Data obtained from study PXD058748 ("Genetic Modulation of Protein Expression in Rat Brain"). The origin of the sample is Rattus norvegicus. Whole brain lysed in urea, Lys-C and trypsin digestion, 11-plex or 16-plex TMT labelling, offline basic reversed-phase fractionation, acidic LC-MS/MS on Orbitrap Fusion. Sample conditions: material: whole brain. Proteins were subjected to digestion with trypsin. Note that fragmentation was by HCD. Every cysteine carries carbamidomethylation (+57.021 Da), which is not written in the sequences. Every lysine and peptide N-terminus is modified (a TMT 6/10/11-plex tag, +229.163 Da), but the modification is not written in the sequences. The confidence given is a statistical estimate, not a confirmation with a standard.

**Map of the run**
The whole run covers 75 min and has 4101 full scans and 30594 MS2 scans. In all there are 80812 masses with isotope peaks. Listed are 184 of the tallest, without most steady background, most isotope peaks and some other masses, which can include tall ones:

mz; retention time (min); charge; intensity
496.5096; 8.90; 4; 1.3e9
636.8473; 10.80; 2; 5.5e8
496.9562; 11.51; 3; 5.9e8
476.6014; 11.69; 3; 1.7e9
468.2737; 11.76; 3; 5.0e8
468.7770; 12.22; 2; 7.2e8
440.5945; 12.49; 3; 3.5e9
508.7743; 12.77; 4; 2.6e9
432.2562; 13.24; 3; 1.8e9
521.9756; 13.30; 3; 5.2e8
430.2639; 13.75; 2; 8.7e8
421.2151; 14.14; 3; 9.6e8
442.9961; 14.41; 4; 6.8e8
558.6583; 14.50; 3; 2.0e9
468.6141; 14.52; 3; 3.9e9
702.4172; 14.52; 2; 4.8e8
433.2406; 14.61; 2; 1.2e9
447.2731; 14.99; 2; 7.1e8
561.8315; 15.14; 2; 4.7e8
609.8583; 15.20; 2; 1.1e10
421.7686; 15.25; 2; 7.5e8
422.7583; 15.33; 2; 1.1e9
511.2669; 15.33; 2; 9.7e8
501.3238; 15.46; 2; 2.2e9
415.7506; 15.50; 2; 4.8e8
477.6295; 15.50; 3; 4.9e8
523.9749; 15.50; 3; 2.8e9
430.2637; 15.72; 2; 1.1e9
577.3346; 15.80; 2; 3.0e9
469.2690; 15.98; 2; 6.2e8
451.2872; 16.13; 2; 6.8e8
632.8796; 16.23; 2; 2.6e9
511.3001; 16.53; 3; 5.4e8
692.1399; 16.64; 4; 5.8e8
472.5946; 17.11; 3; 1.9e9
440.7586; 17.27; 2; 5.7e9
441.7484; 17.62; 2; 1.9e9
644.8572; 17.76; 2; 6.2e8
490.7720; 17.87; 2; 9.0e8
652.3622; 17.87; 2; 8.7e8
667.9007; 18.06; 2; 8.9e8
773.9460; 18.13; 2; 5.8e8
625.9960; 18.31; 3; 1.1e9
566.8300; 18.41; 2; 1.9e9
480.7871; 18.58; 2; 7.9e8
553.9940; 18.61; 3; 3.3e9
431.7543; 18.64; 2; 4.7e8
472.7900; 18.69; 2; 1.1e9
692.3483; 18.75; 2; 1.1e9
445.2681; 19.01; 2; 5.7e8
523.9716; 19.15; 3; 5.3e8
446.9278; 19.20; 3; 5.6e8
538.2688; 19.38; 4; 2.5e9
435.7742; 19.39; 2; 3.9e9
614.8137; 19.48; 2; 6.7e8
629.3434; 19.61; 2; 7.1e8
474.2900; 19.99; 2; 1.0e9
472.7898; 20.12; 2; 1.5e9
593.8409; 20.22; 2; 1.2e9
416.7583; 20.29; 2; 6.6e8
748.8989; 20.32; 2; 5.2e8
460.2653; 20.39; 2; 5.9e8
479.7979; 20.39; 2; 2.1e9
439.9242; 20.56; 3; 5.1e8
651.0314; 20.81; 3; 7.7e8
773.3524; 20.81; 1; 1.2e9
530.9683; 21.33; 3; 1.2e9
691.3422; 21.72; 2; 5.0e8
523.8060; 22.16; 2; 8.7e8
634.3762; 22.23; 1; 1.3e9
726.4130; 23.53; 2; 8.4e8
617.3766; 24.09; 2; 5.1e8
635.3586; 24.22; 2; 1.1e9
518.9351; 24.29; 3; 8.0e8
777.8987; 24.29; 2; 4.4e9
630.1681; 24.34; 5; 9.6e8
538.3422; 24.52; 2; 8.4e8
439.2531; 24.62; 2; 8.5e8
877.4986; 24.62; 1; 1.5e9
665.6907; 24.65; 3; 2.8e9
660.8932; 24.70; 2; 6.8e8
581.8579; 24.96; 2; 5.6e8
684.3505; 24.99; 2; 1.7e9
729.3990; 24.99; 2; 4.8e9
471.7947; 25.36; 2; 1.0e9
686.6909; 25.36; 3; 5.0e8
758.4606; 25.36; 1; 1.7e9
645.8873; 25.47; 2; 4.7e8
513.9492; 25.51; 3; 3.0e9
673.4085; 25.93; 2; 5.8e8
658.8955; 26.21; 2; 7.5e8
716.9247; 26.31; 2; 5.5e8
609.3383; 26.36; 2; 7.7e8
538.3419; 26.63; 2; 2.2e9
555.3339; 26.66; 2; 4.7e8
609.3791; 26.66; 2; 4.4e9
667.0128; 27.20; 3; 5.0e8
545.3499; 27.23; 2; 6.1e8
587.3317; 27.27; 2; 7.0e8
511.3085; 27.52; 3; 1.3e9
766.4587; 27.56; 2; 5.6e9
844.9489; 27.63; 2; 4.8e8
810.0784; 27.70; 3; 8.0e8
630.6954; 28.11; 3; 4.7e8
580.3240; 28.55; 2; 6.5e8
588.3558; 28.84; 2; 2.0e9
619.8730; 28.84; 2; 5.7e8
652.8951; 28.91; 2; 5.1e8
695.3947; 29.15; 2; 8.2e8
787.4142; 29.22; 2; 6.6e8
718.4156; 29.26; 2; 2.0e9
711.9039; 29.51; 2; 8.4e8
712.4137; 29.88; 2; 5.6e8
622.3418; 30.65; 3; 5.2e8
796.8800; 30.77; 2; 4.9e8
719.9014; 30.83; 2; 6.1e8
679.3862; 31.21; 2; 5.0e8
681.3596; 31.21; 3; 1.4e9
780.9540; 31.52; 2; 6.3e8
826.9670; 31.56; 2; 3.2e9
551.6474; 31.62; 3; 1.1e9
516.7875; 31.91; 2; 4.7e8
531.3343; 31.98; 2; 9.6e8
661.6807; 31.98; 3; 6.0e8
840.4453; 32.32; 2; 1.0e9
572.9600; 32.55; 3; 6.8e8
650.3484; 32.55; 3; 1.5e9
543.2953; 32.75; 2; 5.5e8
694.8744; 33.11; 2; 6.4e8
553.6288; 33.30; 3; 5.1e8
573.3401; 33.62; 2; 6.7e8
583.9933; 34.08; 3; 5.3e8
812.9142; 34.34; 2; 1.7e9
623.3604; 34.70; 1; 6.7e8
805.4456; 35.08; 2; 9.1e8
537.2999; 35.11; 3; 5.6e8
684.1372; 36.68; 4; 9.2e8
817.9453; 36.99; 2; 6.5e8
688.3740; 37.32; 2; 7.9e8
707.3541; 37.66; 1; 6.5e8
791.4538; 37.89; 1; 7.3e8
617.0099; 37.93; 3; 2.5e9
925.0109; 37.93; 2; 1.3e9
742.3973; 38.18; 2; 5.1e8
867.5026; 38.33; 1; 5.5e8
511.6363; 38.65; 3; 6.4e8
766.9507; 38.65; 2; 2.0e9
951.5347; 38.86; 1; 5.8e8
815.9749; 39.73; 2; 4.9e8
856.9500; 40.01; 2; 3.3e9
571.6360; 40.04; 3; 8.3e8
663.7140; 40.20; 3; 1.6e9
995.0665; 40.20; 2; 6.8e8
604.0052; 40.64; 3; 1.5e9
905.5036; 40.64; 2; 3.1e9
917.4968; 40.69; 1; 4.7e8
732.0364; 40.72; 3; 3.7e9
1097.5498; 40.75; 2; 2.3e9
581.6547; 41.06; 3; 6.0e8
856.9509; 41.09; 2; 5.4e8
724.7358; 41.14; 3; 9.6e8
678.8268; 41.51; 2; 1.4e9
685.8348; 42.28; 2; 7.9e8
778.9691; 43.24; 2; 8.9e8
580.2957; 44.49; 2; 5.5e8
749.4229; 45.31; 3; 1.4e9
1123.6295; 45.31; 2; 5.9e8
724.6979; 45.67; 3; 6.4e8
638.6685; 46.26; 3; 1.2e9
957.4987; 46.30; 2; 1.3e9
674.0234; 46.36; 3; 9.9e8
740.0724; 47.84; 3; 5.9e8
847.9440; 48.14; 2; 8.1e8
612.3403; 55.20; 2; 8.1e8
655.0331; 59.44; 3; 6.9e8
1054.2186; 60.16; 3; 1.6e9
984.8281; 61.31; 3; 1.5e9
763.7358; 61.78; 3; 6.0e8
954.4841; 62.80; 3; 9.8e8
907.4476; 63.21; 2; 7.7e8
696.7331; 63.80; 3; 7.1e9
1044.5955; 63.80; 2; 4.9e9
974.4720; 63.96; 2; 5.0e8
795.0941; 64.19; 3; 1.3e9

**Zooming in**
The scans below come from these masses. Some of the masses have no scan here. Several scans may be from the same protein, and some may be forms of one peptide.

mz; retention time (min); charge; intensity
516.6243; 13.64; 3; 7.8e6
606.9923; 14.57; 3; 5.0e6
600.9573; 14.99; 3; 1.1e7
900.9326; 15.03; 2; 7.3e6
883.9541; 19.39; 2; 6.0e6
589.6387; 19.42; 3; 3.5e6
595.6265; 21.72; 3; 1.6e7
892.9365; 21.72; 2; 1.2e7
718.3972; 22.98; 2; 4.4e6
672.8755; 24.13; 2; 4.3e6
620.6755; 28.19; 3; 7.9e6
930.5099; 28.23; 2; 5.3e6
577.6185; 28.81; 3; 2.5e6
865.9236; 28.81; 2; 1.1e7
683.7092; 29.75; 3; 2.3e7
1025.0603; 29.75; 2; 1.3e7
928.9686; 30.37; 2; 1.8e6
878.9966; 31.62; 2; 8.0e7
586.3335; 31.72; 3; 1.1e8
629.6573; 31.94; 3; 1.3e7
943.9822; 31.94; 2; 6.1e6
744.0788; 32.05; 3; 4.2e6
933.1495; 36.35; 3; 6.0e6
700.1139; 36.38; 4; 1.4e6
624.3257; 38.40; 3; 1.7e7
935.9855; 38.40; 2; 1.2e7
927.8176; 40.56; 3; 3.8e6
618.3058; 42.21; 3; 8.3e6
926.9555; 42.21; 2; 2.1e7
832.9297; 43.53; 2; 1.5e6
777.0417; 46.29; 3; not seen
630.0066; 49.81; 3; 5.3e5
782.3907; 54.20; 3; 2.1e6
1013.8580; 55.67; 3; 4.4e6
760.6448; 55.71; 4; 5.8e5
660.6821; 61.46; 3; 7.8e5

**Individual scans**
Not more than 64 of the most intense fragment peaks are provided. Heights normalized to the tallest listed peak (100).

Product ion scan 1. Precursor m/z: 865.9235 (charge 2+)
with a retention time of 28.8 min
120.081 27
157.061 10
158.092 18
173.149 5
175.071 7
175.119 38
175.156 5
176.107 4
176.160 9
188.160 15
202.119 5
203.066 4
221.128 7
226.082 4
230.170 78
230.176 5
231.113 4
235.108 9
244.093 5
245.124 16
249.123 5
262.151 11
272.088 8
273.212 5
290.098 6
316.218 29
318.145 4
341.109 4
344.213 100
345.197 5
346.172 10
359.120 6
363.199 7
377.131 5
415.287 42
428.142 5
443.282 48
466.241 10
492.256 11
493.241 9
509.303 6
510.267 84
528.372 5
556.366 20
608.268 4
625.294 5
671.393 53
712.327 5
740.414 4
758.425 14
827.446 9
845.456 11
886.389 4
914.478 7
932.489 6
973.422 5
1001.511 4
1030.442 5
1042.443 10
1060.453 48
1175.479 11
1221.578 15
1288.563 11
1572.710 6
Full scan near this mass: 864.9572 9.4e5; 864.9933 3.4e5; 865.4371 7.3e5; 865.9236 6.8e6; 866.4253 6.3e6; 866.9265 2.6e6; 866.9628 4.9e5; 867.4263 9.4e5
Fragment annotation: 175.119 is y1+ +R, 262.151 is y2+ +S, 363.199 is y3+ +T, 510.267 is y4+ +F, 625.294 is y5+ +D, 712.327 is y6+ +S, 886.389 is y8+ +SS, 973.422 is y9+ +S, 1060.453 is y10+ +S, 1175.479 is y11+ +D, 1288.563 is y12+ +L, 344.213 is b1+ +N, 443.282 is b2+ +V, 556.366 is b3+ +L, 671.393 is b4+ +D, 758.425 is b5+ +S, 845.456 is b6+ +S, 932.489 is b7+ +S, 1221.578 is b10+ +SSD, 158.092 is y1-NH3+, 245.124 is y2-NH3+, 346.172 is y3-NH3+, 492.256 is y4-H2O+, 493.241 is y4-NH3+, 608.268 is y5-NH3+, 1042.443 is y10-H2O+, 740.414 is b5-H2O+, 827.446 is b6-H2O+, 914.478 is b7-H2O+, 1001.511 is b8-H2O+, 316.218 is a1+, 415.287 is a2+, 528.372 is a3+, 157.061 is int. SS-H2O, 175.071 is int. SS, 203.066 is int. DS, 221.128 is int. FT-CO, 231.113 is int. FT-H2O, 249.123 is int. FT, 272.088 is int. DSS-H2O, 290.098 is int. DSS, 377.131 is int. DSSS, 120.081 is F immonium, 230.170 is cleaved tag
ID: NVLDSSSSSDFTSR, 99%

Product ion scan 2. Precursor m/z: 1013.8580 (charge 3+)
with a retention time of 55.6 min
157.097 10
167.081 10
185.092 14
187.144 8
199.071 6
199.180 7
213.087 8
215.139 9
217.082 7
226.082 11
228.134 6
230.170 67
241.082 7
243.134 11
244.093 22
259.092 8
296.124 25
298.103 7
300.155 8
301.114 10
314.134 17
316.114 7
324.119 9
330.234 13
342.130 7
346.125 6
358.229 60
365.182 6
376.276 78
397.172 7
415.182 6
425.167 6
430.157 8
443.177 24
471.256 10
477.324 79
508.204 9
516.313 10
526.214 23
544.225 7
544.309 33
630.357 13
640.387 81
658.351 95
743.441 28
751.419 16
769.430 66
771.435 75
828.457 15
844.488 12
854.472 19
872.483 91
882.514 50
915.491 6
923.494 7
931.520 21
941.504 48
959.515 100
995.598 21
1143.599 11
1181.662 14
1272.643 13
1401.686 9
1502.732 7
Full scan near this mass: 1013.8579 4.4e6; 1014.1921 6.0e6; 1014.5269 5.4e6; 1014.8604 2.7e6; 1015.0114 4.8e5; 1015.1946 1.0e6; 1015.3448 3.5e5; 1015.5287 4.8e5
Fragment annotation: 376.276 is y1+ +K, 477.324 is y2+ +T, 640.387 is y3+ +Y, 769.430 is y4+ +E, 882.514 is y5+ +L, 995.598 is y6+ +L, 1181.662 is y8+ +GE, 358.229 is b1+ +Q, 544.309 is b2+ +W, 658.351 is b3+ +N, 771.435 is b4+ +L, 872.483 is b5+ +T, 959.515 is b6+ +S, 1143.599 is b8+ +PS, 1272.643 is b9+ +E, 1401.686 is b10+ +E, 1502.732 is b11+ +T, 751.419 is y4-H2O+, 854.472 is b5-H2O+, 941.504 is b6-H2O+, 330.234 is a1+, 516.313 is a2+, 630.357 is a3+, 743.441 is a4+, 844.488 is a5+, 931.520 is a6+, 157.097 is int. SP-CO, 167.081 is int. SP-H2O, 185.092 is int. SP, 187.144 is int. LT-CO, 199.071 is int. SE-H2O, 215.139 is int. LT, 217.082 is int. SE, 226.082 is int. NE-H2O, 228.134 is int. NL, 241.082 is int. EE-H2O, 243.134 is int. EL, 244.093 is int. NE, 259.092 is int. EE, 296.124 is int. PSE-H2O, 298.103 is int. EGE-H2O, 300.155 is int. GEL, 301.114 is int. NEG, 314.134 is int. PSE, 316.114 is int. EGE, 346.125 is int. SEE, 430.157 is int. NEGE, 443.177 is int. PSEE, 544.225 is int. PSEET, 230.170 is cleaved tag
ID: QWNLTSPSEETLNEGELLEYTK, 99%

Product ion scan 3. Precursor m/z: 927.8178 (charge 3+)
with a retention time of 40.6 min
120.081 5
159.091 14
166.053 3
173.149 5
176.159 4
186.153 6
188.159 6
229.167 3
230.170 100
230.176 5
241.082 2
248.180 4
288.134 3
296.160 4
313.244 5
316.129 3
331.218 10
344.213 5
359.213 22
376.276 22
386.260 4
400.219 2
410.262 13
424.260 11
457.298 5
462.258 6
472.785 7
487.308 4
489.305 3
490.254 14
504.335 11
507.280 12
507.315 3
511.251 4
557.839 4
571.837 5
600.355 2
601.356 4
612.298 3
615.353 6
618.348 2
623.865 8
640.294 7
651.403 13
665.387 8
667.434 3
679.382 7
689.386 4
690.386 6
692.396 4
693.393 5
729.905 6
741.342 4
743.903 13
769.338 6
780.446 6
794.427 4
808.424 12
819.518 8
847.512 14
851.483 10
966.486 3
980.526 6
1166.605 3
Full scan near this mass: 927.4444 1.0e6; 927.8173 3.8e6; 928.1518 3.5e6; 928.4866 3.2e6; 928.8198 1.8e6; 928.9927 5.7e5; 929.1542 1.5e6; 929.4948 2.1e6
Fragment annotation: 376.276 is y1+ +K, 504.335 is y2+ +Q, 651.403 is y3+ +F, 780.446 is y4+ +E, 851.483 is y5+ +A, 980.526 is y6+ +E, 1166.605 is y7+ +W, 359.213 is b1+ +E, 490.254 is b2+ +M, 847.512 is b3+ +K, 424.260 is b3++, 472.785 is b4++ +P, 571.837 is b6++ +PT, 615.353 is b7++ +S, 679.382 is b8++ +Q, 743.903 is b9++ +E, 808.424 is b10++ +E, 487.308 is y2-NH3+, 331.218 is a1+, 462.258 is a2+, 819.518 is a3+, 288.134 is int. EW-CO, 296.160 is int. PPT, 316.129 is int. EW, 489.305 is int. MK, 511.251 is int. PPTSQ, 640.294 is int. PPTSQE, 120.081 is F immonium, 159.091 is W immonium, 230.170 is cleaved tag
ID: EMKPPTSQEEWEAEFQK, 99%

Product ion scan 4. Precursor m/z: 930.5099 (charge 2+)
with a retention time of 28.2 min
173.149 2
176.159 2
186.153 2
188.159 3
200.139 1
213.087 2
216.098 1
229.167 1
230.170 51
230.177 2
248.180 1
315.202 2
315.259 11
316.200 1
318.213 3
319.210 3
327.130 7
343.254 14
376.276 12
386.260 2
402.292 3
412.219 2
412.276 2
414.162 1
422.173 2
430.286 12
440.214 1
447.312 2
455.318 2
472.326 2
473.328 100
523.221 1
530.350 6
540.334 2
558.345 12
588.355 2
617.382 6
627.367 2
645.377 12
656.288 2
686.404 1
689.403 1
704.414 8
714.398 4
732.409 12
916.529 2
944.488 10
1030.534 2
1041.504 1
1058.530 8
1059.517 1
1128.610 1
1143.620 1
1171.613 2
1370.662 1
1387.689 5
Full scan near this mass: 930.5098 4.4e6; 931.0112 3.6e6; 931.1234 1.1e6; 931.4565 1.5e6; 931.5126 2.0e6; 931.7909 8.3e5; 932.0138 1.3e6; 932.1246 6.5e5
Fragment annotation: 376.276 is y1+ +K, 473.328 is y2+ +P, 588.355 is y3+ +D, 689.403 is y4+ +T, 916.529 is y6+ +NI, 1128.610 is y8+ +PD, 343.254 is b1+ +L, 430.286 is b2+ +S, 558.345 is b3+ +Q, 645.377 is b4+ +S, 732.409 is b5+ +S, 944.488 is b7+ +PD, 1058.530 is b8+ +N, 1171.613 is b9+ +I, 1387.689 is b11+ +TD, 455.318 is y2-H2O+, 412.276 is b2-H2O+, 540.334 is b3-H2O+, 627.367 is b4-H2O+, 714.398 is b5-H2O+, 1041.504 is b8-NH3+, 1370.662 is b11-NH3+, 315.259 is a1+, 402.292 is a2+, 530.350 is a3+, 617.382 is a4+, 704.414 is a5+, 1030.534 is a8+, 1143.620 is a9+, 213.087 is int. PD, 216.098 is int. SQ, 327.130 is int. PDN, 414.162 is int. SPDN, 440.214 is int. PDNI, 656.288 is int. PDNITD, 230.170 is cleaved tag
ID: LSQSSPDNITDPK, 99%

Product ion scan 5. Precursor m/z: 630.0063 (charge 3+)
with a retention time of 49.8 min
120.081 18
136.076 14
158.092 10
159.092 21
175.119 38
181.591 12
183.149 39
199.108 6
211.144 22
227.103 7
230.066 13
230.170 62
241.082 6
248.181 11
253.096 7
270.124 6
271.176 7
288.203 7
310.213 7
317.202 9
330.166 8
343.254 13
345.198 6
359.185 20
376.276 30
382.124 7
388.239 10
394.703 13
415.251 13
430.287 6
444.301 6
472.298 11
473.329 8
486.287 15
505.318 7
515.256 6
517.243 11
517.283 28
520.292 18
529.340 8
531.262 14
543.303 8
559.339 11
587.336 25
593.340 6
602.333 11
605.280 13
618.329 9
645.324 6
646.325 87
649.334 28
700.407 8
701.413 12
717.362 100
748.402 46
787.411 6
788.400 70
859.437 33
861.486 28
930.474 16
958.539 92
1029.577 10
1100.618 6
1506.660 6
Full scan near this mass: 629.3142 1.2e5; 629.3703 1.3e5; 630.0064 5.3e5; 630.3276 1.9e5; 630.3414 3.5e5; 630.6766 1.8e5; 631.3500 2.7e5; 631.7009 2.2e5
Fragment annotation: 175.119 is y1+ +R, 288.203 is y2+ +L, 520.292 is y4+ +TM, 649.334 is y5+ +E, 748.402 is y6+ +V, 861.486 is y7+ +L, 958.539 is y8+ +P, 1029.577 is y9+ +A, 1100.618 is y10+ +A, 317.202 is b1+ +S, 388.239 is b2+ +A, 517.283 is b3+ +E, 646.325 is b4+ +E, 717.362 is b5+ +A, 788.400 is b6+ +A, 859.437 is b7+ +A, 930.474 is b8+ +A, 158.092 is y1-NH3+, 271.176 is y2-NH3+, 618.329 is a4+, 183.149 is int. PL-CO, 211.144 is int. PL, 310.213 is int. PLV, 330.166 is int. VET, 230.170 is cleaved tag
ID: SAEEAAAAPLVETMLR, 99%

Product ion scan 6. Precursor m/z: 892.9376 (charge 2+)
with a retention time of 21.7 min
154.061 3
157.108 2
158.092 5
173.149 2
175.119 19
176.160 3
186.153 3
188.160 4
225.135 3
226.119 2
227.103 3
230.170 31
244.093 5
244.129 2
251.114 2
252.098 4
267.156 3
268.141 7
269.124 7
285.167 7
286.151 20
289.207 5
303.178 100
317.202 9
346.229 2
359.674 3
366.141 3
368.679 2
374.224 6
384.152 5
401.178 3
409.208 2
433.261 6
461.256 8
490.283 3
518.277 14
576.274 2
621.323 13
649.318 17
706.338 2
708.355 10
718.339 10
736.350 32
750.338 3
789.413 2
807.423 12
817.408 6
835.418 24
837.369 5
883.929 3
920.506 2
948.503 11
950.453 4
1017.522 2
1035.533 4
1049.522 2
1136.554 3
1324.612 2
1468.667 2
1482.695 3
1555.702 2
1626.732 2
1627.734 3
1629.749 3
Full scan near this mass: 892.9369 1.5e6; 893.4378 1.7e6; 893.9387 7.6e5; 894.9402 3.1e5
Fragment annotation: 175.119 is y1+ +R, 303.178 is y2+ +Q, 576.274 is y5+ +SAD, 750.338 is y7+ +SS, 837.369 is y8+ +S, 950.453 is y9+ +I, 1049.522 is y10+ +V, 1136.554 is y11+ +S, 1324.612 is y13+ +GM, 1468.667 is y15+ +GS, 317.202 is b1+ +S, 374.224 is b2+ +G, 461.256 is b3+ +S, 518.277 is b4+ +G, 649.318 is b5+ +M, 736.350 is b6+ +S, 835.418 is b7+ +V, 948.503 is b8+ +I, 1035.533 is b9+ +S, 1482.695 is b14+, 157.108 is y1-H2O+, 158.092 is y1-NH3+, 285.167 is y2-H2O+, 286.151 is y2-NH3+, 401.178 is y3-NH3+, 718.339 is b6-H2O+, 817.408 is b7-H2O+, 1017.522 is b9-H2O+, 289.207 is a1+, 346.229 is a2+, 433.261 is a3+, 490.283 is a4+, 621.323 is a5+, 708.355 is a6+, 807.423 is a7+, 920.506 is a8+, 883.929 is parent-H2O++, 244.093 is int. DQ, 230.170 is cleaved tag
ID: SGSGMSVISSSSADQR, 99%

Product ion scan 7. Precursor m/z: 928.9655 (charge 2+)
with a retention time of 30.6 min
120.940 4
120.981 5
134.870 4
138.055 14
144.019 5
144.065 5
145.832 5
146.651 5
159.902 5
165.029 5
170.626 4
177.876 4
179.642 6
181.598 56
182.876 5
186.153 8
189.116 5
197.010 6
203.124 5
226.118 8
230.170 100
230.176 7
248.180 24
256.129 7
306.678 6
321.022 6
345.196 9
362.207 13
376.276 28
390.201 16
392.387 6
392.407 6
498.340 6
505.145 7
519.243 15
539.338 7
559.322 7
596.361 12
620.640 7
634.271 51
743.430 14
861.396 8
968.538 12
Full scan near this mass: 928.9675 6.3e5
Fragment annotation: 376.276 is y1+ +K, 539.338 is y2+ +Y, 596.361 is y3+ +G, 743.430 is y4+ +F, 968.538 is y6+ +PQ, 390.201 is b1+ +C, 519.243 is b2+ +E, 634.271 is b3+ +D, 362.207 is a1+, 256.129 is int. PGT, 230.170 is cleaved tag
ID: CEDPGTPQFGYK, 99%

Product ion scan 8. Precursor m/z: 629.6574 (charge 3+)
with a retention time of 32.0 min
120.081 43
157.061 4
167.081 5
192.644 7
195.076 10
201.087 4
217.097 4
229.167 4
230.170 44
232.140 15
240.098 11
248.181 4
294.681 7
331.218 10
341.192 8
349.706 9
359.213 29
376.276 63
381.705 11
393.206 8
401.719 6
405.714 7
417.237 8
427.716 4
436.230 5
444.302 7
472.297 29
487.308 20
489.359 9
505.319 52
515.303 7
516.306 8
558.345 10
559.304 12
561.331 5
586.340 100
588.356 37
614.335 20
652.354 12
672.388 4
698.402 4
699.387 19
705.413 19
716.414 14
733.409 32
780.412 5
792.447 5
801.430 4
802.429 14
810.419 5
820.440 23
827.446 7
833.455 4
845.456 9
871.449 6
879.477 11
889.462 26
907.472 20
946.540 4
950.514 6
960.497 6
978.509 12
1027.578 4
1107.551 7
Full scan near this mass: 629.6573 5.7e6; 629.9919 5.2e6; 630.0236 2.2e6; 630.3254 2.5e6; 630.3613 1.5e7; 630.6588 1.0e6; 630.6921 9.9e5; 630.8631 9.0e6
Fragment annotation: 376.276 is y1+ +K, 505.319 is y2+ +E, 652.354 is y3+ +M[Oxidation], 780.412 is y4+ +Q, 359.213 is b1+ +E, 472.297 is b2+ +L, 586.340 is b3+ +N, 733.409 is b4+ +F, 820.440 is b5+ +S, 907.472 is b6+ +S, 978.509 is b7+ +A, 1107.551 is b8+ +E, 487.308 is y2-H2O+, 588.356 is y3-CH4SO+, 716.414 is y4-CH4SO+, 381.705 is y4-H2O++, 845.456 is y5-CH4SO+, 802.429 is b5-H2O+, 889.462 is b6-H2O+, 960.497 is b7-H2O+, 331.218 is a1+, 444.302 is a2+, 558.345 is a3+, 705.413 is a4+, 792.447 is a5+, 879.477 is a6+, 950.514 is a7+, 201.087 is int. AE, 120.081 is F immonium, 230.170 is cleaved tag
ID: ELNFSSAEQM[Oxidation]EK, 99%

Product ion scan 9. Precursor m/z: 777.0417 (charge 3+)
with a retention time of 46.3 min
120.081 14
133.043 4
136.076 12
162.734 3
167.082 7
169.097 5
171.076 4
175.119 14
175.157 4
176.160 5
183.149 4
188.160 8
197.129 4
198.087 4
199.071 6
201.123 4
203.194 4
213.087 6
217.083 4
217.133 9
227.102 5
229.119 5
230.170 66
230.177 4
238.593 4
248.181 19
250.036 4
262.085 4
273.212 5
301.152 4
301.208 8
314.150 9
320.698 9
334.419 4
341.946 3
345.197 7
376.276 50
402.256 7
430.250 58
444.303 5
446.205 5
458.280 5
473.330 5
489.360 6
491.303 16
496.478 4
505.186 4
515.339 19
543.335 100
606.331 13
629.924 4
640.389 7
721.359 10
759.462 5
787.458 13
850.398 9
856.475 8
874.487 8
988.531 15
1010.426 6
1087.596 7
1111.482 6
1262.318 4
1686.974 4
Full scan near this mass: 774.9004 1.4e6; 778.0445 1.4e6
Fragment annotation: 376.276 is y1+ +K, 491.303 is y2+ +D, 606.331 is y3+ +D, 721.359 is y4+ +D, 850.398 is y5+ +E, 1010.426 is y6+ +C, 1111.482 is y7+ +T, 301.208 is b1+ +A, 430.250 is b2+ +E, 543.335 is b3+ +I, 640.389 is b4+ +P, 787.458 is b5+ +F, 874.487 is b6+ +S, 988.531 is b7+ +N, 1087.596 is b8+ +V, 856.475 is b6-H2O+, 273.212 is a1+, 402.256 is a2+, 515.339 is a3+, 759.462 is a5+, 262.085 is int. TC, 301.152 is int. SNV, 446.205 is int. PFSN, 120.081 is F immonium, 133.043 is C(cam) immonium, 230.170 is cleaved tag
ID: AEIPFSNVMTCEDDDK, 99%

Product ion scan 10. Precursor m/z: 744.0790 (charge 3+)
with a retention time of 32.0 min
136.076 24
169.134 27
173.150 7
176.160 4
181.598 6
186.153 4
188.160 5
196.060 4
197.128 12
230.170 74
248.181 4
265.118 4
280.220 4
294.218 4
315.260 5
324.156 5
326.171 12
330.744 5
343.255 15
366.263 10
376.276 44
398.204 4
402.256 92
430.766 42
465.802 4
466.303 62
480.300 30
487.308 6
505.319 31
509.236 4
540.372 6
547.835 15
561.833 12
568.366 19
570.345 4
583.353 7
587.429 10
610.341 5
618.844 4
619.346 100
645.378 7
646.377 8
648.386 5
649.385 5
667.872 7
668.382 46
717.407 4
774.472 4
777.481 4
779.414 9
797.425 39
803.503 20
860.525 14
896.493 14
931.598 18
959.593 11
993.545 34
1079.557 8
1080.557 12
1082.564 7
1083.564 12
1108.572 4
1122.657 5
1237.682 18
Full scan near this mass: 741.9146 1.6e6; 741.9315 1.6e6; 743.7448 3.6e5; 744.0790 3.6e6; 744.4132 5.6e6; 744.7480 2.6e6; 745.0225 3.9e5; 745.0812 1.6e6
Fragment annotation: 376.276 is y1+ +K, 505.319 is y2+ +E, 668.382 is y3+ +Y, 797.425 is y4+ +E, 896.493 is y5+ +V, 993.545 is y6+ +P, 1108.572 is y7+ +D, 587.429 is b1+ +K, 294.218 is b1++, 803.503 is b3+ +TD, 402.256 is b3++, 860.525 is b4+ +G, 430.766 is b4++, 959.593 is b5+ +V, 480.300 is b5++, 1122.657 is b6+ +Y, 561.833 is b6++, 1237.682 is b7+ +D, 619.346 is b7++, 667.872 is b8++ +P, 717.407 is b9++ +V, 487.308 is y2-H2O+, 779.414 is y4-H2O+, 610.341 is b7-H2O++, 931.598 is a5+, 169.134 is int. PV-CO, 197.128 is int. PV, 326.171 is int. PVE, 136.076 is Y immonium, 230.170 is cleaved tag
ID: KTDGVYDPVEYEK, 99%

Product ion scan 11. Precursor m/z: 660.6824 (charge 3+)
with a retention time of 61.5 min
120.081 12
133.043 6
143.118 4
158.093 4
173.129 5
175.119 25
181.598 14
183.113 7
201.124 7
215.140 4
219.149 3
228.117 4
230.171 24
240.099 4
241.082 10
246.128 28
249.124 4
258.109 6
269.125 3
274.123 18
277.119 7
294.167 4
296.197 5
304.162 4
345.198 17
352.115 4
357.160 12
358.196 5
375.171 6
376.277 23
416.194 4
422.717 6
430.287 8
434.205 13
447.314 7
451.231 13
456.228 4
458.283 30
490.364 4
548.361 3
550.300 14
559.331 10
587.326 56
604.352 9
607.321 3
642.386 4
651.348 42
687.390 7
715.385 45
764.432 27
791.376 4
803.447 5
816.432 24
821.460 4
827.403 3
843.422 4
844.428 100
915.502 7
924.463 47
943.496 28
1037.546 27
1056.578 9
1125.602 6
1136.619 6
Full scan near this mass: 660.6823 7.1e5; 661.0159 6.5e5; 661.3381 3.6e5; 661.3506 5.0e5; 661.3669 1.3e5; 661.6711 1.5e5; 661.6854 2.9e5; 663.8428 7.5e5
Fragment annotation: 175.119 is y1+ +R, 304.162 is y2+ +E, 451.231 is y3+ +F, 550.300 is y4+ +V, 651.348 is y5+ +T, 764.432 is y6+ +I, 924.463 is y7+ +C, 1037.546 is y8+ +L, 1136.619 is y9+ +V, 345.198 is b1+ +D, 458.283 is b2+ +L, 587.326 is b3+ +E, 715.385 is b4+ +Q, 844.428 is b5+ +E, 943.496 is b6+ +V, 1056.578 is b7+ +L, 158.093 is y1-NH3+, 434.205 is y3-NH3+, 827.403 is b5-NH3+, 430.287 is a2+, 559.331 is a3+, 687.390 is a4+, 816.432 is a5+, 915.502 is a6+, 173.129 is int. TV-CO, 183.113 is int. TV-H2O, 201.124 is int. TV, 215.140 is int. IT, 240.099 is int. EQ-H2O, 246.128 is int. LC-CO, 249.124 is int. FE-CO, 258.109 is int. EQ, 274.123 is int. LC, 277.119 is int. FE, 357.160 is int. CIT-H2O, 375.171 is int. CIT, 120.081 is F immonium, 133.043 is C(cam) immonium, 230.171 is cleaved tag
ID: DLEQEVLCITVFER, 99%

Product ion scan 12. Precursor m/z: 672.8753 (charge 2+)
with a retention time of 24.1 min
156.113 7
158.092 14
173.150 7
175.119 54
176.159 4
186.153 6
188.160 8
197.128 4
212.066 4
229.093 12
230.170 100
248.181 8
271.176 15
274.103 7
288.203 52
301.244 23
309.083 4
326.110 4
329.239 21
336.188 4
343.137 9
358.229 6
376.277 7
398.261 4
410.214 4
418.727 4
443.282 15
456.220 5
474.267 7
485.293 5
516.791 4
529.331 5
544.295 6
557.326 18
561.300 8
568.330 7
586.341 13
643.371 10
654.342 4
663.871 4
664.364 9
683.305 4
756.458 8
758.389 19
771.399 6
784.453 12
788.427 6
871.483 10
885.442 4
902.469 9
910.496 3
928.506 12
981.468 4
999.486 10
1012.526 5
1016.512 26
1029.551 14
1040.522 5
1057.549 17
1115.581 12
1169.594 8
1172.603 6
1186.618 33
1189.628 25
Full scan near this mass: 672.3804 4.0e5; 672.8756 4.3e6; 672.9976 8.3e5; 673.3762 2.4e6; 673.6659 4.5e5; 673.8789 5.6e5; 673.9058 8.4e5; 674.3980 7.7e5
Fragment annotation: 175.119 is y1+ +R, 288.203 is y2+ +L, 474.267 is y4+ +GE, 561.300 is y5+ +S, 788.427 is y7+ +NL, 902.469 is y8+ +N, 1016.512 is y9+ +N, 329.239 is b1+ +V, 443.282 is b2+ +N, 557.326 is b3+ +N, 784.453 is b5+ +NL, 871.483 is b6+ +S, 928.506 is b7+ +G, 1057.549 is b8+ +E, 158.092 is y1-NH3+, 271.176 is y2-NH3+, 771.399 is y7-NH3+, 885.442 is y8-NH3+, 999.486 is y9-NH3+, 654.342 is b4-NH3+, 910.496 is b7-H2O+, 1040.522 is b8-NH3+, 301.244 is a1+, 529.331 is a3+, 756.458 is a5+, 1029.551 is a8+, 663.871 is parent-H2O++, 664.364 is parent-NH3++, 229.093 is int. NN, 274.103 is int. SGE, 343.137 is int. NNN, 456.220 is int. NNNL, 230.170 is cleaved tag
ID: VNNNLSGELR, 99%

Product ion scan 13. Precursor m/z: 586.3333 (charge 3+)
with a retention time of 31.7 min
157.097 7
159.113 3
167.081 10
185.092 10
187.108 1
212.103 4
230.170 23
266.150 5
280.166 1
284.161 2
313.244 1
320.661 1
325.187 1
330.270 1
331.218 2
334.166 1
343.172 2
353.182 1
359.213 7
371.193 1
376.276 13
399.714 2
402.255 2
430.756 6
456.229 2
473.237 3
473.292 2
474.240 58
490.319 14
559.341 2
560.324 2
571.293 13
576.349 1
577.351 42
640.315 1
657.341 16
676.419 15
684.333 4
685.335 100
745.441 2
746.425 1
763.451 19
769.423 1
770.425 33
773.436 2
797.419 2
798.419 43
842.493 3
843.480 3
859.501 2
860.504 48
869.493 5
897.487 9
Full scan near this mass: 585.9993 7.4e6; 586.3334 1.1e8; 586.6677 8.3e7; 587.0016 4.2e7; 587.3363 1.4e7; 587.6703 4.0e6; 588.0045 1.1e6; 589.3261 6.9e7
Fragment annotation: 376.276 is y1+ +K, 490.319 is y2+ +N, 577.351 is y3+ +S, 676.419 is y4+ +V, 763.451 is y5+ +S, 860.504 is y6+ +P, 430.756 is y6++, 359.213 is b1+ +E, 474.240 is b2+ +D, 571.293 is b3+ +P, 685.335 is b4+ +N, 798.419 is b5+ +L, 897.487 is b6+ +V, 473.292 is y2-NH3+, 559.341 is y3-H2O+, 560.324 is y3-NH3+, 745.441 is y5-H2O+, 746.425 is y5-NH3+, 842.493 is y6-H2O+, 843.480 is y6-NH3+, 456.229 is b2-H2O+, 331.218 is a1+, 657.341 is a4+, 770.425 is a5+, 869.493 is a6+, 157.097 is int. PS-CO, 159.113 is int. SV-CO, 167.081 is int. PS-H2O, 185.092 is int. PS, 187.108 is int. SV, 212.103 is int. PN, 266.150 is int. VPS-H2O, 284.161 is int. VPS, 325.187 is int. PNL, 371.193 is int. PSVS, 230.170 is cleaved tag
ID: EDPNLVPSVSNK, 99%

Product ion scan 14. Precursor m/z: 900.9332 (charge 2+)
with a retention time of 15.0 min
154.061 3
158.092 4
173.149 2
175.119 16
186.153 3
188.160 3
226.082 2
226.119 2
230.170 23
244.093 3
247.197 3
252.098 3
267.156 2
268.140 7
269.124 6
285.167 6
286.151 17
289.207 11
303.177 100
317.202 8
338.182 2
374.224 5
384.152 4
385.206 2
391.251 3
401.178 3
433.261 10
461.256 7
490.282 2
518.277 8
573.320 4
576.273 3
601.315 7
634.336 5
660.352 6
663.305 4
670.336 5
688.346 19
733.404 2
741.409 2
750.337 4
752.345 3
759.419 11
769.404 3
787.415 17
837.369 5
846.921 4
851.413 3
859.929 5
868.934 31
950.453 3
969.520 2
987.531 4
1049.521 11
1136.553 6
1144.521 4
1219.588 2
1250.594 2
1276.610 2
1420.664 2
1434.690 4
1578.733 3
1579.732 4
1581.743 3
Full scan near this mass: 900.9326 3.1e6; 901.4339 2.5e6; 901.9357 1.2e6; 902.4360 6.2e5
Against scan 6, the neutral mass is about 15.99 Da heavier. Recurring here: scan 6's y1+, y2+, y5+, y7+, y8+, y9+, y10+ and y11+. Shifted by that mass: scan 6's b6+ to 752.345, b7+ to 851.413.
Fragment annotation: 175.119 is y1+ +R, 303.177 is y2+ +Q, 576.273 is y5+ +SAD, 663.305 is y6+ +S, 750.337 is y7+ +S, 837.369 is y8+ +S, 950.453 is y9+ +I, 1049.521 is y10+ +V, 1136.553 is y11+ +S, 317.202 is b1+ +S, 374.224 is b2+ +G, 461.256 is b3+ +S, 518.277 is b4+ +G, 752.345 is b6+ +M[Oxidation]S, 851.413 is b7+ +V, 158.092 is y1-NH3+, 285.167 is y2-H2O+, 286.151 is y2-NH3+, 401.178 is y3-NH3+, 1219.588 is y12-CH4SO+, 1276.610 is y13-CH4SO+, 1420.664 is y15-CH4SO+, 601.315 is b5-CH4SO+, 688.346 is b6-CH4SO+, 787.415 is b7-CH4SO+, 987.531 is b9-CH4SO+, 1434.690 is b14-CH4SO+, 289.207 is a1+, 433.261 is a3+, 490.282 is a4+, 868.934 is parent-CH4SO++, 244.093 is int. DQ, 230.170 is cleaved tag
ID: SGSGM[Oxidation]SVISSSSADQR, 99%

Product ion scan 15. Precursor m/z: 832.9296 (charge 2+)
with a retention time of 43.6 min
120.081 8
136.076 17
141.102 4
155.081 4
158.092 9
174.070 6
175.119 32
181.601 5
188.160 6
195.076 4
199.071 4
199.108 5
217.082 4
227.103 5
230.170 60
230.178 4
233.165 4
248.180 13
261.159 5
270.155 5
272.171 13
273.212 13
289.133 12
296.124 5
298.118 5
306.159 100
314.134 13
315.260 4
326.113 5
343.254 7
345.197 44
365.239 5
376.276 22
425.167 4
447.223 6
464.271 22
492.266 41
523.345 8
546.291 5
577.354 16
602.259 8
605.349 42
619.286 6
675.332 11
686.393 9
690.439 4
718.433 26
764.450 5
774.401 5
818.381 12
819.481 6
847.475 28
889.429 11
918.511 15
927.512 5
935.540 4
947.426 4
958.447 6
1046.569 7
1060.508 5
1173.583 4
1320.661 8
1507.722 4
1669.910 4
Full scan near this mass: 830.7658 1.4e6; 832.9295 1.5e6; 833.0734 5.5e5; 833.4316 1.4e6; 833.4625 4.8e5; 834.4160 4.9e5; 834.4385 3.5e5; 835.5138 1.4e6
Fragment annotation: 175.119 is y1+ +R, 306.159 is y2+ +M, 619.286 is y5+ +PTD, 818.381 is y7+ +AQ, 947.426 is y8+ +E, 1060.508 is y9+ +L, 1173.583 is y10+ +L, 1320.661 is y11+ +F, 345.197 is b1+ +D, 492.266 is b2+ +F, 605.349 is b3+ +L, 718.433 is b4+ +L, 847.475 is b5+ +E, 918.511 is b6+ +A, 1046.569 is b7+ +Q, 158.092 is y1-NH3+, 289.133 is y2-NH3+, 602.259 is y5-NH3+, 464.271 is a2+, 577.354 is a3+, 690.439 is a4+, 819.481 is a5+, 199.071 is int. TD-H2O, 199.108 is int. PT, 217.082 is int. TD, 233.165 is int. FL-CO, 261.159 is int. FL, 296.124 is int. PTD-H2O, 314.134 is int. PTD, 120.081 is F immonium, 230.170 is cleaved tag
ID: DFLLEAQPTDMR, 99%

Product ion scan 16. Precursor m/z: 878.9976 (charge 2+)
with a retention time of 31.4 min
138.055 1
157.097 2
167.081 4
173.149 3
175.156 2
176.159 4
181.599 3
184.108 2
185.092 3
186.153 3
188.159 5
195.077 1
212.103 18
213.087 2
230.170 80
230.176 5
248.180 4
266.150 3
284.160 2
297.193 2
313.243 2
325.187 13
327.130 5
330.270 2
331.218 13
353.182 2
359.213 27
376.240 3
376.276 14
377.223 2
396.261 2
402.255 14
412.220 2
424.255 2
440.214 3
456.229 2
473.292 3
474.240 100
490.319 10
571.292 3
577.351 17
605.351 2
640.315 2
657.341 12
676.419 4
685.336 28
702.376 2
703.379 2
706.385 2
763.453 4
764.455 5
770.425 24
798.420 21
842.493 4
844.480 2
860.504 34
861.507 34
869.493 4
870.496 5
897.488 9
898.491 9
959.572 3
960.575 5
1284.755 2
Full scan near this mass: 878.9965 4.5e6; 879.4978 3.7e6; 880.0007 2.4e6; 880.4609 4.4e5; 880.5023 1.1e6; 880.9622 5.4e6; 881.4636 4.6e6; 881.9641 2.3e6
Same neutral mass as scan 13, at another charge and at about the same time. Recurring here: that scan's b5+, b6+, y1+, y2+, y3+, y4+, y5+ and y6+.
Fragment annotation: 376.276 is y1+ +K, 490.319 is y2+ +N, 577.351 is y3+ +S, 676.419 is y4+ +V, 763.453 is y5+ +S, 860.504 is y6+ +P, 959.572 is y7+ +V, 359.213 is b1+ +E, 474.240 is b2+ +D, 571.292 is b3+ +P, 685.336 is b4+ +N, 798.420 is b5+ +L, 897.488 is b6+ +V, 473.292 is y2-NH3+, 842.493 is y6-H2O+, 456.229 is b2-H2O+, 331.218 is a1+, 657.341 is a4+, 770.425 is a5+, 869.493 is a6+, 157.097 is int. PS-CO, 167.081 is int. PS-H2O, 184.108 is int. PN-CO, 185.092 is int. PS, 212.103 is int. PN, 213.087 is int. DP, 266.150 is int. VPS-H2O, 284.160 is int. VPS, 325.187 is int. PNL, 327.130 is int. DPN, 424.255 is int. PNLV, 440.214 is int. DPNL, 230.170 is cleaved tag, 861.507 is y6+ isotope, 870.496 is a6+ isotope, 898.491 is b6+ isotope
ID: EDPNLVPSVSNK, 99%

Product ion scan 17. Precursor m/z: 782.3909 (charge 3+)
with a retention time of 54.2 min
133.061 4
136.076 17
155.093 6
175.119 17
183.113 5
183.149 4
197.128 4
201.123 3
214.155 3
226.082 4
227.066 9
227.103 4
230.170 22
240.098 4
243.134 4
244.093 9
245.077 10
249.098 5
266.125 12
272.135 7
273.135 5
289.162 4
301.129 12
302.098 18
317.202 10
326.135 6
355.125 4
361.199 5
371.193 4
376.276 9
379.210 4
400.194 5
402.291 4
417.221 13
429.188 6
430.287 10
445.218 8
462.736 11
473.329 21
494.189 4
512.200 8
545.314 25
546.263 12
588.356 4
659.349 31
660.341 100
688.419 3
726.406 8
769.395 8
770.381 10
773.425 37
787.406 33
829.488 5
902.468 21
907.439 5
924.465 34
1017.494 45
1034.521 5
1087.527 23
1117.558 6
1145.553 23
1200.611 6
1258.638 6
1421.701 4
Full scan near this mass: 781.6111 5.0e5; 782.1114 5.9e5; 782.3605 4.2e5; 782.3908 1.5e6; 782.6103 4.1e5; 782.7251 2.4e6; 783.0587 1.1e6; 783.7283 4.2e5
Fragment annotation: 175.119 is y1+ +R, 289.162 is y2+ +N, 417.221 is y3+ +Q, 546.263 is y4+ +E, 659.349 is y5+ +L, 787.406 is y6+ +Q, 924.465 is y7+ +H, 462.736 is y7++, 1087.527 is y8+ +Y, 1200.611 is y9+ +L, 317.202 is b1+ +S, 430.287 is b2+ +I, 545.314 is b3+ +D, 660.341 is b4+ +D, 773.425 is b5+ +L, 902.468 is b6+ +E, 1017.494 is b7+ +D, 1145.553 is b8+ +Q, 1258.638 is b9+ +L, 1421.701 is b10+ +Y, 272.135 is y2-NH3+, 400.194 is y3-NH3+, 769.395 is y6-H2O+, 770.381 is y6-NH3+, 907.439 is y7-NH3+, 402.291 is a2+, 1117.558 is a8+, 227.066 is int. ED-H2O, 243.134 is int. LE, 244.093 is int. DQ, 245.077 is int. ED, 266.125 is int. HQ, 273.135 is int. YH-CO, 301.129 is int. YH, 371.193 is int. QLE, 379.210 is int. HQL, 429.188 is int. YHQ, 136.076 is Y immonium, 230.170 is cleaved tag
ID: SIDDLEDQLYHQLEQNR, 99%

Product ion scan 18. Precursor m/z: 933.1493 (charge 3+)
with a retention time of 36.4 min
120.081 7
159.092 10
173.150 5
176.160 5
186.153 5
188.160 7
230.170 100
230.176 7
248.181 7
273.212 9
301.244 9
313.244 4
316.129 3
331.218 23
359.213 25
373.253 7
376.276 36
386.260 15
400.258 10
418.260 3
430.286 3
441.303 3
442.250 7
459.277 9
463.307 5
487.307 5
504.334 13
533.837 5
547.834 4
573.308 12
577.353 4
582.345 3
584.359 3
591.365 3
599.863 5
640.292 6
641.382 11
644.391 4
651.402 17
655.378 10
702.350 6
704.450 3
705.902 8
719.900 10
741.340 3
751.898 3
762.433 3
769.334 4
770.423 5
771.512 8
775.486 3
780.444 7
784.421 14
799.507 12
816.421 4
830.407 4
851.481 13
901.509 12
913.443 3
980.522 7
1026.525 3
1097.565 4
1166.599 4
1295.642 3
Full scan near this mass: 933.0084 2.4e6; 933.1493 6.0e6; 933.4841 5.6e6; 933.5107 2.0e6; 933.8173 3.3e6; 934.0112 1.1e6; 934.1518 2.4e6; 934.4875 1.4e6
Relative to scan 3, this peptide measures about 15.99 Da heavier. Shared peaks include scan 3's b1+, y1+, y2+, y3+, y4+, y5+, y6+ and y7+. Moved by the same mass, divided by the ion's charge: that scan's b9++ to 751.898, b10++ to 816.421.
Fragment annotation: 376.276 is y1+ +K, 504.334 is y2+ +Q, 651.402 is y3+ +F, 780.444 is y4+ +E, 851.481 is y5+ +A, 980.522 is y6+ +E, 1166.599 is y7+ +W, 1295.642 is y8+ +E, 359.213 is b1+ +E, 751.898 is b9++, 816.421 is b10++ +E, 487.307 is y2-NH3+, 762.433 is y4-H2O+, 442.250 is b2-CH4SO+, 799.507 is b3-CH4SO+, 331.218 is a1+, 640.292 is int. PPTSQE, 120.081 is F immonium, 159.092 is W immonium, 230.170 is cleaved tag
ID: EM[Oxidation]KPPTSQEEWEAEFQK, 99%

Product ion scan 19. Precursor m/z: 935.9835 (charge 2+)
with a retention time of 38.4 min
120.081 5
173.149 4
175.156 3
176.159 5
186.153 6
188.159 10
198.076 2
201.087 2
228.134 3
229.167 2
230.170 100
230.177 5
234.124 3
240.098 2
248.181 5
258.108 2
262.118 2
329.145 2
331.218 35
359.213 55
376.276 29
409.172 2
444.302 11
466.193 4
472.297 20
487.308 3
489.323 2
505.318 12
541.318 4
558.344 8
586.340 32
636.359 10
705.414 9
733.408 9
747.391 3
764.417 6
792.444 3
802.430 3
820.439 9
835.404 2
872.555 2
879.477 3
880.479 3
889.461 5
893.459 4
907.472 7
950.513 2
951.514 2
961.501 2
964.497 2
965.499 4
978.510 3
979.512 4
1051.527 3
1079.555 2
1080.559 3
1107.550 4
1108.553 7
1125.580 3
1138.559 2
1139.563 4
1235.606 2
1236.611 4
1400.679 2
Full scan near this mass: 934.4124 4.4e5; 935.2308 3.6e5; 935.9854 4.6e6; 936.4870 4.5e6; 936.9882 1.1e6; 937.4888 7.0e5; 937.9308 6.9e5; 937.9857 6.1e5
Relative to scan 8, this peptide measures about 16.00 Da lighter. Recurring here: scan 8's b3+, b4+, b5+, b6+, b7+, b8+, y1+ and y2+. Shifted by that mass: that scan's y3+ to 636.359, y4+ to 764.417.
Fragment annotation: 376.276 is y1+ +K, 505.318 is y2+ +E, 636.359 is y3+ +M, 764.417 is y4+ +Q, 893.459 is y5+ +E, 964.497 is y6+ +A, 1051.527 is y7+ +S, 1138.559 is y8+ +S, 359.213 is b1+ +E, 472.297 is b2+ +L, 586.340 is b3+ +N, 733.408 is b4+ +F, 820.439 is b5+ +S, 907.472 is b6+ +S, 978.510 is b7+ +A, 1107.550 is b8+ +E, 1235.606 is b9+ +Q, 487.308 is y2-H2O+, 747.391 is y4-NH3+, 802.430 is b5-H2O+, 889.461 is b6-H2O+, 331.218 is a1+, 444.302 is a2+, 558.344 is a3+, 705.414 is a4+, 792.444 is a5+, 879.477 is a6+, 950.513 is a7+, 1079.555 is a8+, 201.087 is int. AE, 228.134 is int. LN, 234.124 is int. NF-CO, 240.098 is int. EQ-H2O, 258.108 is int. EQ, 262.118 is int. NF, 329.145 is int. AEQ, 120.081 is F immonium, 230.170 is cleaved tag, 951.514 is a7+ isotope
ID: ELNFSSAEQMEK, 99%

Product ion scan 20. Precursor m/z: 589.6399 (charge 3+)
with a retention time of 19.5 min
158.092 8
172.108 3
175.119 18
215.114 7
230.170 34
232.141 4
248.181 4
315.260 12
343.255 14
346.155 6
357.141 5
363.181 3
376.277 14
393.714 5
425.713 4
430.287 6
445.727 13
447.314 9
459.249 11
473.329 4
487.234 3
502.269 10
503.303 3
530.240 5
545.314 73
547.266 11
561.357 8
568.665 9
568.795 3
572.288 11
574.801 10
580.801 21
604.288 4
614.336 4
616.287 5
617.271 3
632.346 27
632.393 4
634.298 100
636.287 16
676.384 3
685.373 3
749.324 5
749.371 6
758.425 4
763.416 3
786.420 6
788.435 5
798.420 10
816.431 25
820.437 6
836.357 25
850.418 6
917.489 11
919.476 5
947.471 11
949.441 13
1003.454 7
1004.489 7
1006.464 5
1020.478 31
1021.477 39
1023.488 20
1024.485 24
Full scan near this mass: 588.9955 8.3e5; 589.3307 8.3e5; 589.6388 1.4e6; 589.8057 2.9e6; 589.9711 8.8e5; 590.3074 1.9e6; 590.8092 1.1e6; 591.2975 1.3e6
Fragment annotation: 376.277 is y1+ +K, 447.314 is y2+ +A, 561.357 is y3+ +N, 676.384 is y4+ +D, 763.416 is y5+ +S, 820.437 is y6+ +G, 917.489 is y7+ +P, 459.249 is y7++, 636.287 is b4+, 749.371 is b5+ +L, 850.418 is b6+ +T, 947.471 is b7+ +P, 1004.489 is b8+ +G, 430.287 is y2-NH3+, 572.288 is b4-CH4SO+, 685.373 is b5-CH4SO+, 786.420 is b6-CH4SO+, 919.476 is a7+, 230.170 is cleaved tag
ID: SGM[Oxidation]DLTPGSDNAK, 90%
Looks chimeric with: LSDSPSMGR/2 at m/z 589.81, with 175.119 is y1+, 232.141 is y2+, 363.181 is y3+, 545.314 is b3+, 547.266 is y5+, 632.346 is b4+, 634.298 is y6+, 749.324 is y7+, 816.431 is b6+, 836.357 is y8+

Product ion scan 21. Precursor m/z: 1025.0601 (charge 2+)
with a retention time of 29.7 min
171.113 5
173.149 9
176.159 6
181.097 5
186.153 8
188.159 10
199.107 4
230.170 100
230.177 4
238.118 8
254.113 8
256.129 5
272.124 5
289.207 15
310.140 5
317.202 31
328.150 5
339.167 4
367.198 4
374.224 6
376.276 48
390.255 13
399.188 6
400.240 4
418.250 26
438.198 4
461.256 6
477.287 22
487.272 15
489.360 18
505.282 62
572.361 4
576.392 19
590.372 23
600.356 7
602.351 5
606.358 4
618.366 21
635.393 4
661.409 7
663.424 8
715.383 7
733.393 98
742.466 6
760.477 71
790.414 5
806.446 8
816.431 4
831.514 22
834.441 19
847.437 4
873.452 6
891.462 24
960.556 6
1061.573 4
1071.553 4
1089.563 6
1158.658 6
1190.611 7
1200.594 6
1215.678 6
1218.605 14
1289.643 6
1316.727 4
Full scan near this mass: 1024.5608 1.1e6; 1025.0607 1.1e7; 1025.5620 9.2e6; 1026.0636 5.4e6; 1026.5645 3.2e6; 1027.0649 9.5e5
Fragment annotation: 376.276 is y1+ +K, 489.360 is y2+ +L, 576.392 is y3+ +S, 663.424 is y4+ +S, 760.477 is y5+ +P, 831.514 is y6+ +A, 960.556 is y7+ +E, 1158.658 is y9+ +PT, 1215.678 is y10+ +G, 1316.727 is y11+ +T, 816.431 is y14++ +SID, 317.202 is b1+ +S, 418.250 is b2+ +T, 505.282 is b3+ +S, 618.366 is b4+ +I, 733.393 is b5+ +D, 834.441 is b6+ +T, 891.462 is b7+ +G, 1089.563 is b9+ +PT, 1218.605 is b10+ +E, 1289.643 is b11+ +A, 742.466 is y5-H2O+, 400.240 is b2-H2O+, 487.272 is b3-H2O+, 600.356 is b4-H2O+, 715.383 is b5-H2O+, 873.452 is b7-H2O+, 1071.553 is b9-H2O+, 1200.594 is b10-H2O+, 289.207 is a1+, 390.255 is a2+, 477.287 is a3+, 590.372 is a4+, 806.446 is a6+, 1061.573 is a9+, 1190.611 is a10+, 171.113 is int. PT-CO, 181.097 is int. PT-H2O, 199.107 is int. PT, 238.118 is int. TGP-H2O, 254.113 is int. PSS-H2O, 256.129 is int. TGP, 272.124 is int. PSS, 310.140 is int. PTE-H2O, 328.150 is int. PTE, 399.188 is int. PTEA, 230.170 is cleaved tag
ID: STSIDTGPTEAPSSLK, 99%

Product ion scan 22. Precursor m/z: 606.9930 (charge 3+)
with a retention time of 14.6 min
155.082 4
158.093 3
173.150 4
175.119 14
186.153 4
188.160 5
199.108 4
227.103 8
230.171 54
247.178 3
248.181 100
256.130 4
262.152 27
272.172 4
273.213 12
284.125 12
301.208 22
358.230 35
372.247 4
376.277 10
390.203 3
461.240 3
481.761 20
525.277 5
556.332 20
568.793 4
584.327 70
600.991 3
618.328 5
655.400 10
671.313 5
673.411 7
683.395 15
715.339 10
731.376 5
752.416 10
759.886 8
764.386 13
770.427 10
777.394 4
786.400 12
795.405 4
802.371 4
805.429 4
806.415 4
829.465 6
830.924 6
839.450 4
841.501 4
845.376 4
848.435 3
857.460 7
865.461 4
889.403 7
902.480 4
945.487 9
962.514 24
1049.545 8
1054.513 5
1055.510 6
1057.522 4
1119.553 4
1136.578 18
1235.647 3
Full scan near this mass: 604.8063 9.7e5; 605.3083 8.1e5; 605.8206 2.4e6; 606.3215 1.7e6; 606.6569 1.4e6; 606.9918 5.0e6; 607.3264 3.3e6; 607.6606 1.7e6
Fragment annotation: 175.119 is y1+ +R, 1049.545 is y9+, 525.277 is y9++, 1136.578 is y10+ +S, 568.793 is y10++, 731.376 is y13++ +PDL, 358.230 is b1+ +Q, 683.395 is b4+ +PDL, 770.427 is b5+ +S, 158.093 is y1-NH3+, 1119.553 is y10-NH3+, 752.416 is b5-H2O+, 655.400 is a4+, 600.991 is parent-H2O+++, 230.171 is cleaved tag
ID: QPDLSNIAVQPDHR, 90%

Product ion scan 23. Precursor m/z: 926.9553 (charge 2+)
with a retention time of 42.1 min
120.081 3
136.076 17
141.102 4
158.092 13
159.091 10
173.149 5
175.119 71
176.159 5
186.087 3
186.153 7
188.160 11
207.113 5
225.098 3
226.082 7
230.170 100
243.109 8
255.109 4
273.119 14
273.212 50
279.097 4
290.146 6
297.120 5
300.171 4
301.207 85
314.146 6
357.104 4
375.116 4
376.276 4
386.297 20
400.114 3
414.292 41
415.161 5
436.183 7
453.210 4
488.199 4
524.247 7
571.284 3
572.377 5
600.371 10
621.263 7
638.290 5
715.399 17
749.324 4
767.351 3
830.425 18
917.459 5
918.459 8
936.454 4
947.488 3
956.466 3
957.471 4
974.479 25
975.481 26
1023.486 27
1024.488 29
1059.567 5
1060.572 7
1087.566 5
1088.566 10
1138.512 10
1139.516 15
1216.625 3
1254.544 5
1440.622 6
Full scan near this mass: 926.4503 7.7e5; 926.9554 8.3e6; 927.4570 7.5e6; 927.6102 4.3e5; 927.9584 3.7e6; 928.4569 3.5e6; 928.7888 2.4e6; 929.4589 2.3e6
Fragment annotation: 175.119 is y1+ +R, 290.146 is y2+ +D, 453.210 is y3+ +Y, 524.247 is y4+ +A, 638.290 is y5+ +N, 936.454 is y8+ +GIQ, 1023.486 is y9+ +S, 1138.512 is y10+ +D, 301.207 is b1+ +A, 414.292 is b2+ +L, 600.371 is b3+ +W, 715.399 is b4+ +D, 830.425 is b5+ +D, 917.459 is b6+ +S, 974.479 is b7+ +G, 1087.566 is b8+ +I, 158.092 is y1-NH3+, 273.119 is y2-NH3+, 436.183 is y3-NH3+, 621.263 is y5-NH3+, 749.324 is y6-NH3+, 956.466 is b7-H2O+, 273.212 is a1+, 386.297 is a2+, 572.377 is a3+, 1059.567 is a8+, 186.087 is int. NA, 243.109 is int. QN, 279.097 is int. YD, 300.171 is int. LW, 314.146 is int. QNA, 375.116 is int. DDSG, 136.076 is Y immonium, 159.091 is W immonium, 230.170 is cleaved tag, 975.481 is b7+ isotope, 1024.488 is y9+ isotope
ID: ALWDDSGIQNAYDR, 99%

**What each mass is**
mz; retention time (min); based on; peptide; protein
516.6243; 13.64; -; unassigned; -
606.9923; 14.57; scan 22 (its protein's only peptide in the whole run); QPDLSNIAVQPDHR; Mgat1 (rests on one peptide)
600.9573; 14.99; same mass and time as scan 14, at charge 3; SGSGM[Oxidation]SVISSSSADQR; Itsn1
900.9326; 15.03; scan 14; SGSGM[Oxidation]SVISSSSADQR; Itsn1
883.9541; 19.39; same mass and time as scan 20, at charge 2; SGM[Oxidation]DLTPGSDNAK; Astn1
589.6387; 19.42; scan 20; SGM[Oxidation]DLTPGSDNAK; Astn1
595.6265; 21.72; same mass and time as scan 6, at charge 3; SGSGMSVISSSSADQR; Itsn1
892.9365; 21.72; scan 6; SGSGMSVISSSSADQR; Itsn1
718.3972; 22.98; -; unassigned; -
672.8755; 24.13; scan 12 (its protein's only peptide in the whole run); VNNNLSGELR; Git2 (rests on one peptide)
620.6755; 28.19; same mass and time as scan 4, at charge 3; LSQSSPDNITDPK; Camsap2
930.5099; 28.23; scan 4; LSQSSPDNITDPK; Camsap2
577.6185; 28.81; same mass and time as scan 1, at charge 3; NVLDSSSSSDFTSR; Camsap2
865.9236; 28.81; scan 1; NVLDSSSSSDFTSR; Camsap2
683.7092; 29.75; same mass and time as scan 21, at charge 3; STSIDTGPTEAPSSLK; Itsn1
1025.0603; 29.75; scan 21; STSIDTGPTEAPSSLK; Itsn1
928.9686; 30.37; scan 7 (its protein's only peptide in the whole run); CEDPGTPQFGYK; Csmd2 (rests on one peptide)
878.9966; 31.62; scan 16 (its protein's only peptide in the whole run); EDPNLVPSVSNK; Cox5b (rests on one peptide)
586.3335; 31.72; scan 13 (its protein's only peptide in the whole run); EDPNLVPSVSNK; Cox5b (rests on one peptide)
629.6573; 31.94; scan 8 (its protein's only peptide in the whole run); ELNFSSAEQM[Oxidation]EK; Pde6d (rests on one peptide)
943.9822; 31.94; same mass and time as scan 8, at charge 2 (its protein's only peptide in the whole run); ELNFSSAEQM[Oxidation]EK; Pde6d (rests on one peptide)
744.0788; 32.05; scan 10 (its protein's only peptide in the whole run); KTDGVYDPVEYEK; Aass (rests on one peptide)
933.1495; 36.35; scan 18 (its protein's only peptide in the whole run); EM[Oxidation]KPPTSQEEWEAEFQK; Cox15 (rests on one peptide)
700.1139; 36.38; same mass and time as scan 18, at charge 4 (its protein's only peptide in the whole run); EM[Oxidation]KPPTSQEEWEAEFQK; Cox15 (rests on one peptide)
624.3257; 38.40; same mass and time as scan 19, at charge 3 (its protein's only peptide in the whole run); ELNFSSAEQMEK; Pde6d (rests on one peptide)
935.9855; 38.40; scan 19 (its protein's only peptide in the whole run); ELNFSSAEQMEK; Pde6d (rests on one peptide)
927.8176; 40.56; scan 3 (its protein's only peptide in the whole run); EMKPPTSQEEWEAEFQK; Cox15 (rests on one peptide)
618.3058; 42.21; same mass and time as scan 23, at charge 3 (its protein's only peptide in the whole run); ALWDDSGIQNAYDR; Gna13 (rests on one peptide)
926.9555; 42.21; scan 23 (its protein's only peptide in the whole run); ALWDDSGIQNAYDR; Gna13 (rests on one peptide)
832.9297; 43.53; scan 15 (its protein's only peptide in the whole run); DFLLEAQPTDMR; Tnk2 (rests on one peptide)
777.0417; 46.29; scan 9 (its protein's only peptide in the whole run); AEIPFSNVMTCEDDDK; Adcy1 (rests on one peptide)
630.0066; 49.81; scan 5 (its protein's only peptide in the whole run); SAEEAAAAPLVETMLR; Carns1 (rests on one peptide)
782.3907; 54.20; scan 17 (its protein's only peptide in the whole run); SIDDLEDQLYHQLEQNR; Tpm1 (rests on one peptide)
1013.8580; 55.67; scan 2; QWNLTSPSEETLNEGELLEYTK; Camsap2
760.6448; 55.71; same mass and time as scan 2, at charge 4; QWNLTSPSEETLNEGELLEYTK; Camsap2
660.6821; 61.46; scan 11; DLEQEVLCITVFER; Itsn1

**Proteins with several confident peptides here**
- Scans 1, 2 and 4: 3 peptides of Calmodulin-regulated spectrin-associated protein 2 (Camsap2, D4AEC2). These scans cover residues 370-383, 578-590 and 855-876 of its 1470 residues.
- Scans 6, 11, 14 and 21: 3 peptides of Intersectin-1 (Itsn1, Q9WVE9). These scans cover residues 313-328, 968-983 and 1645-1658 of its 1713 residues.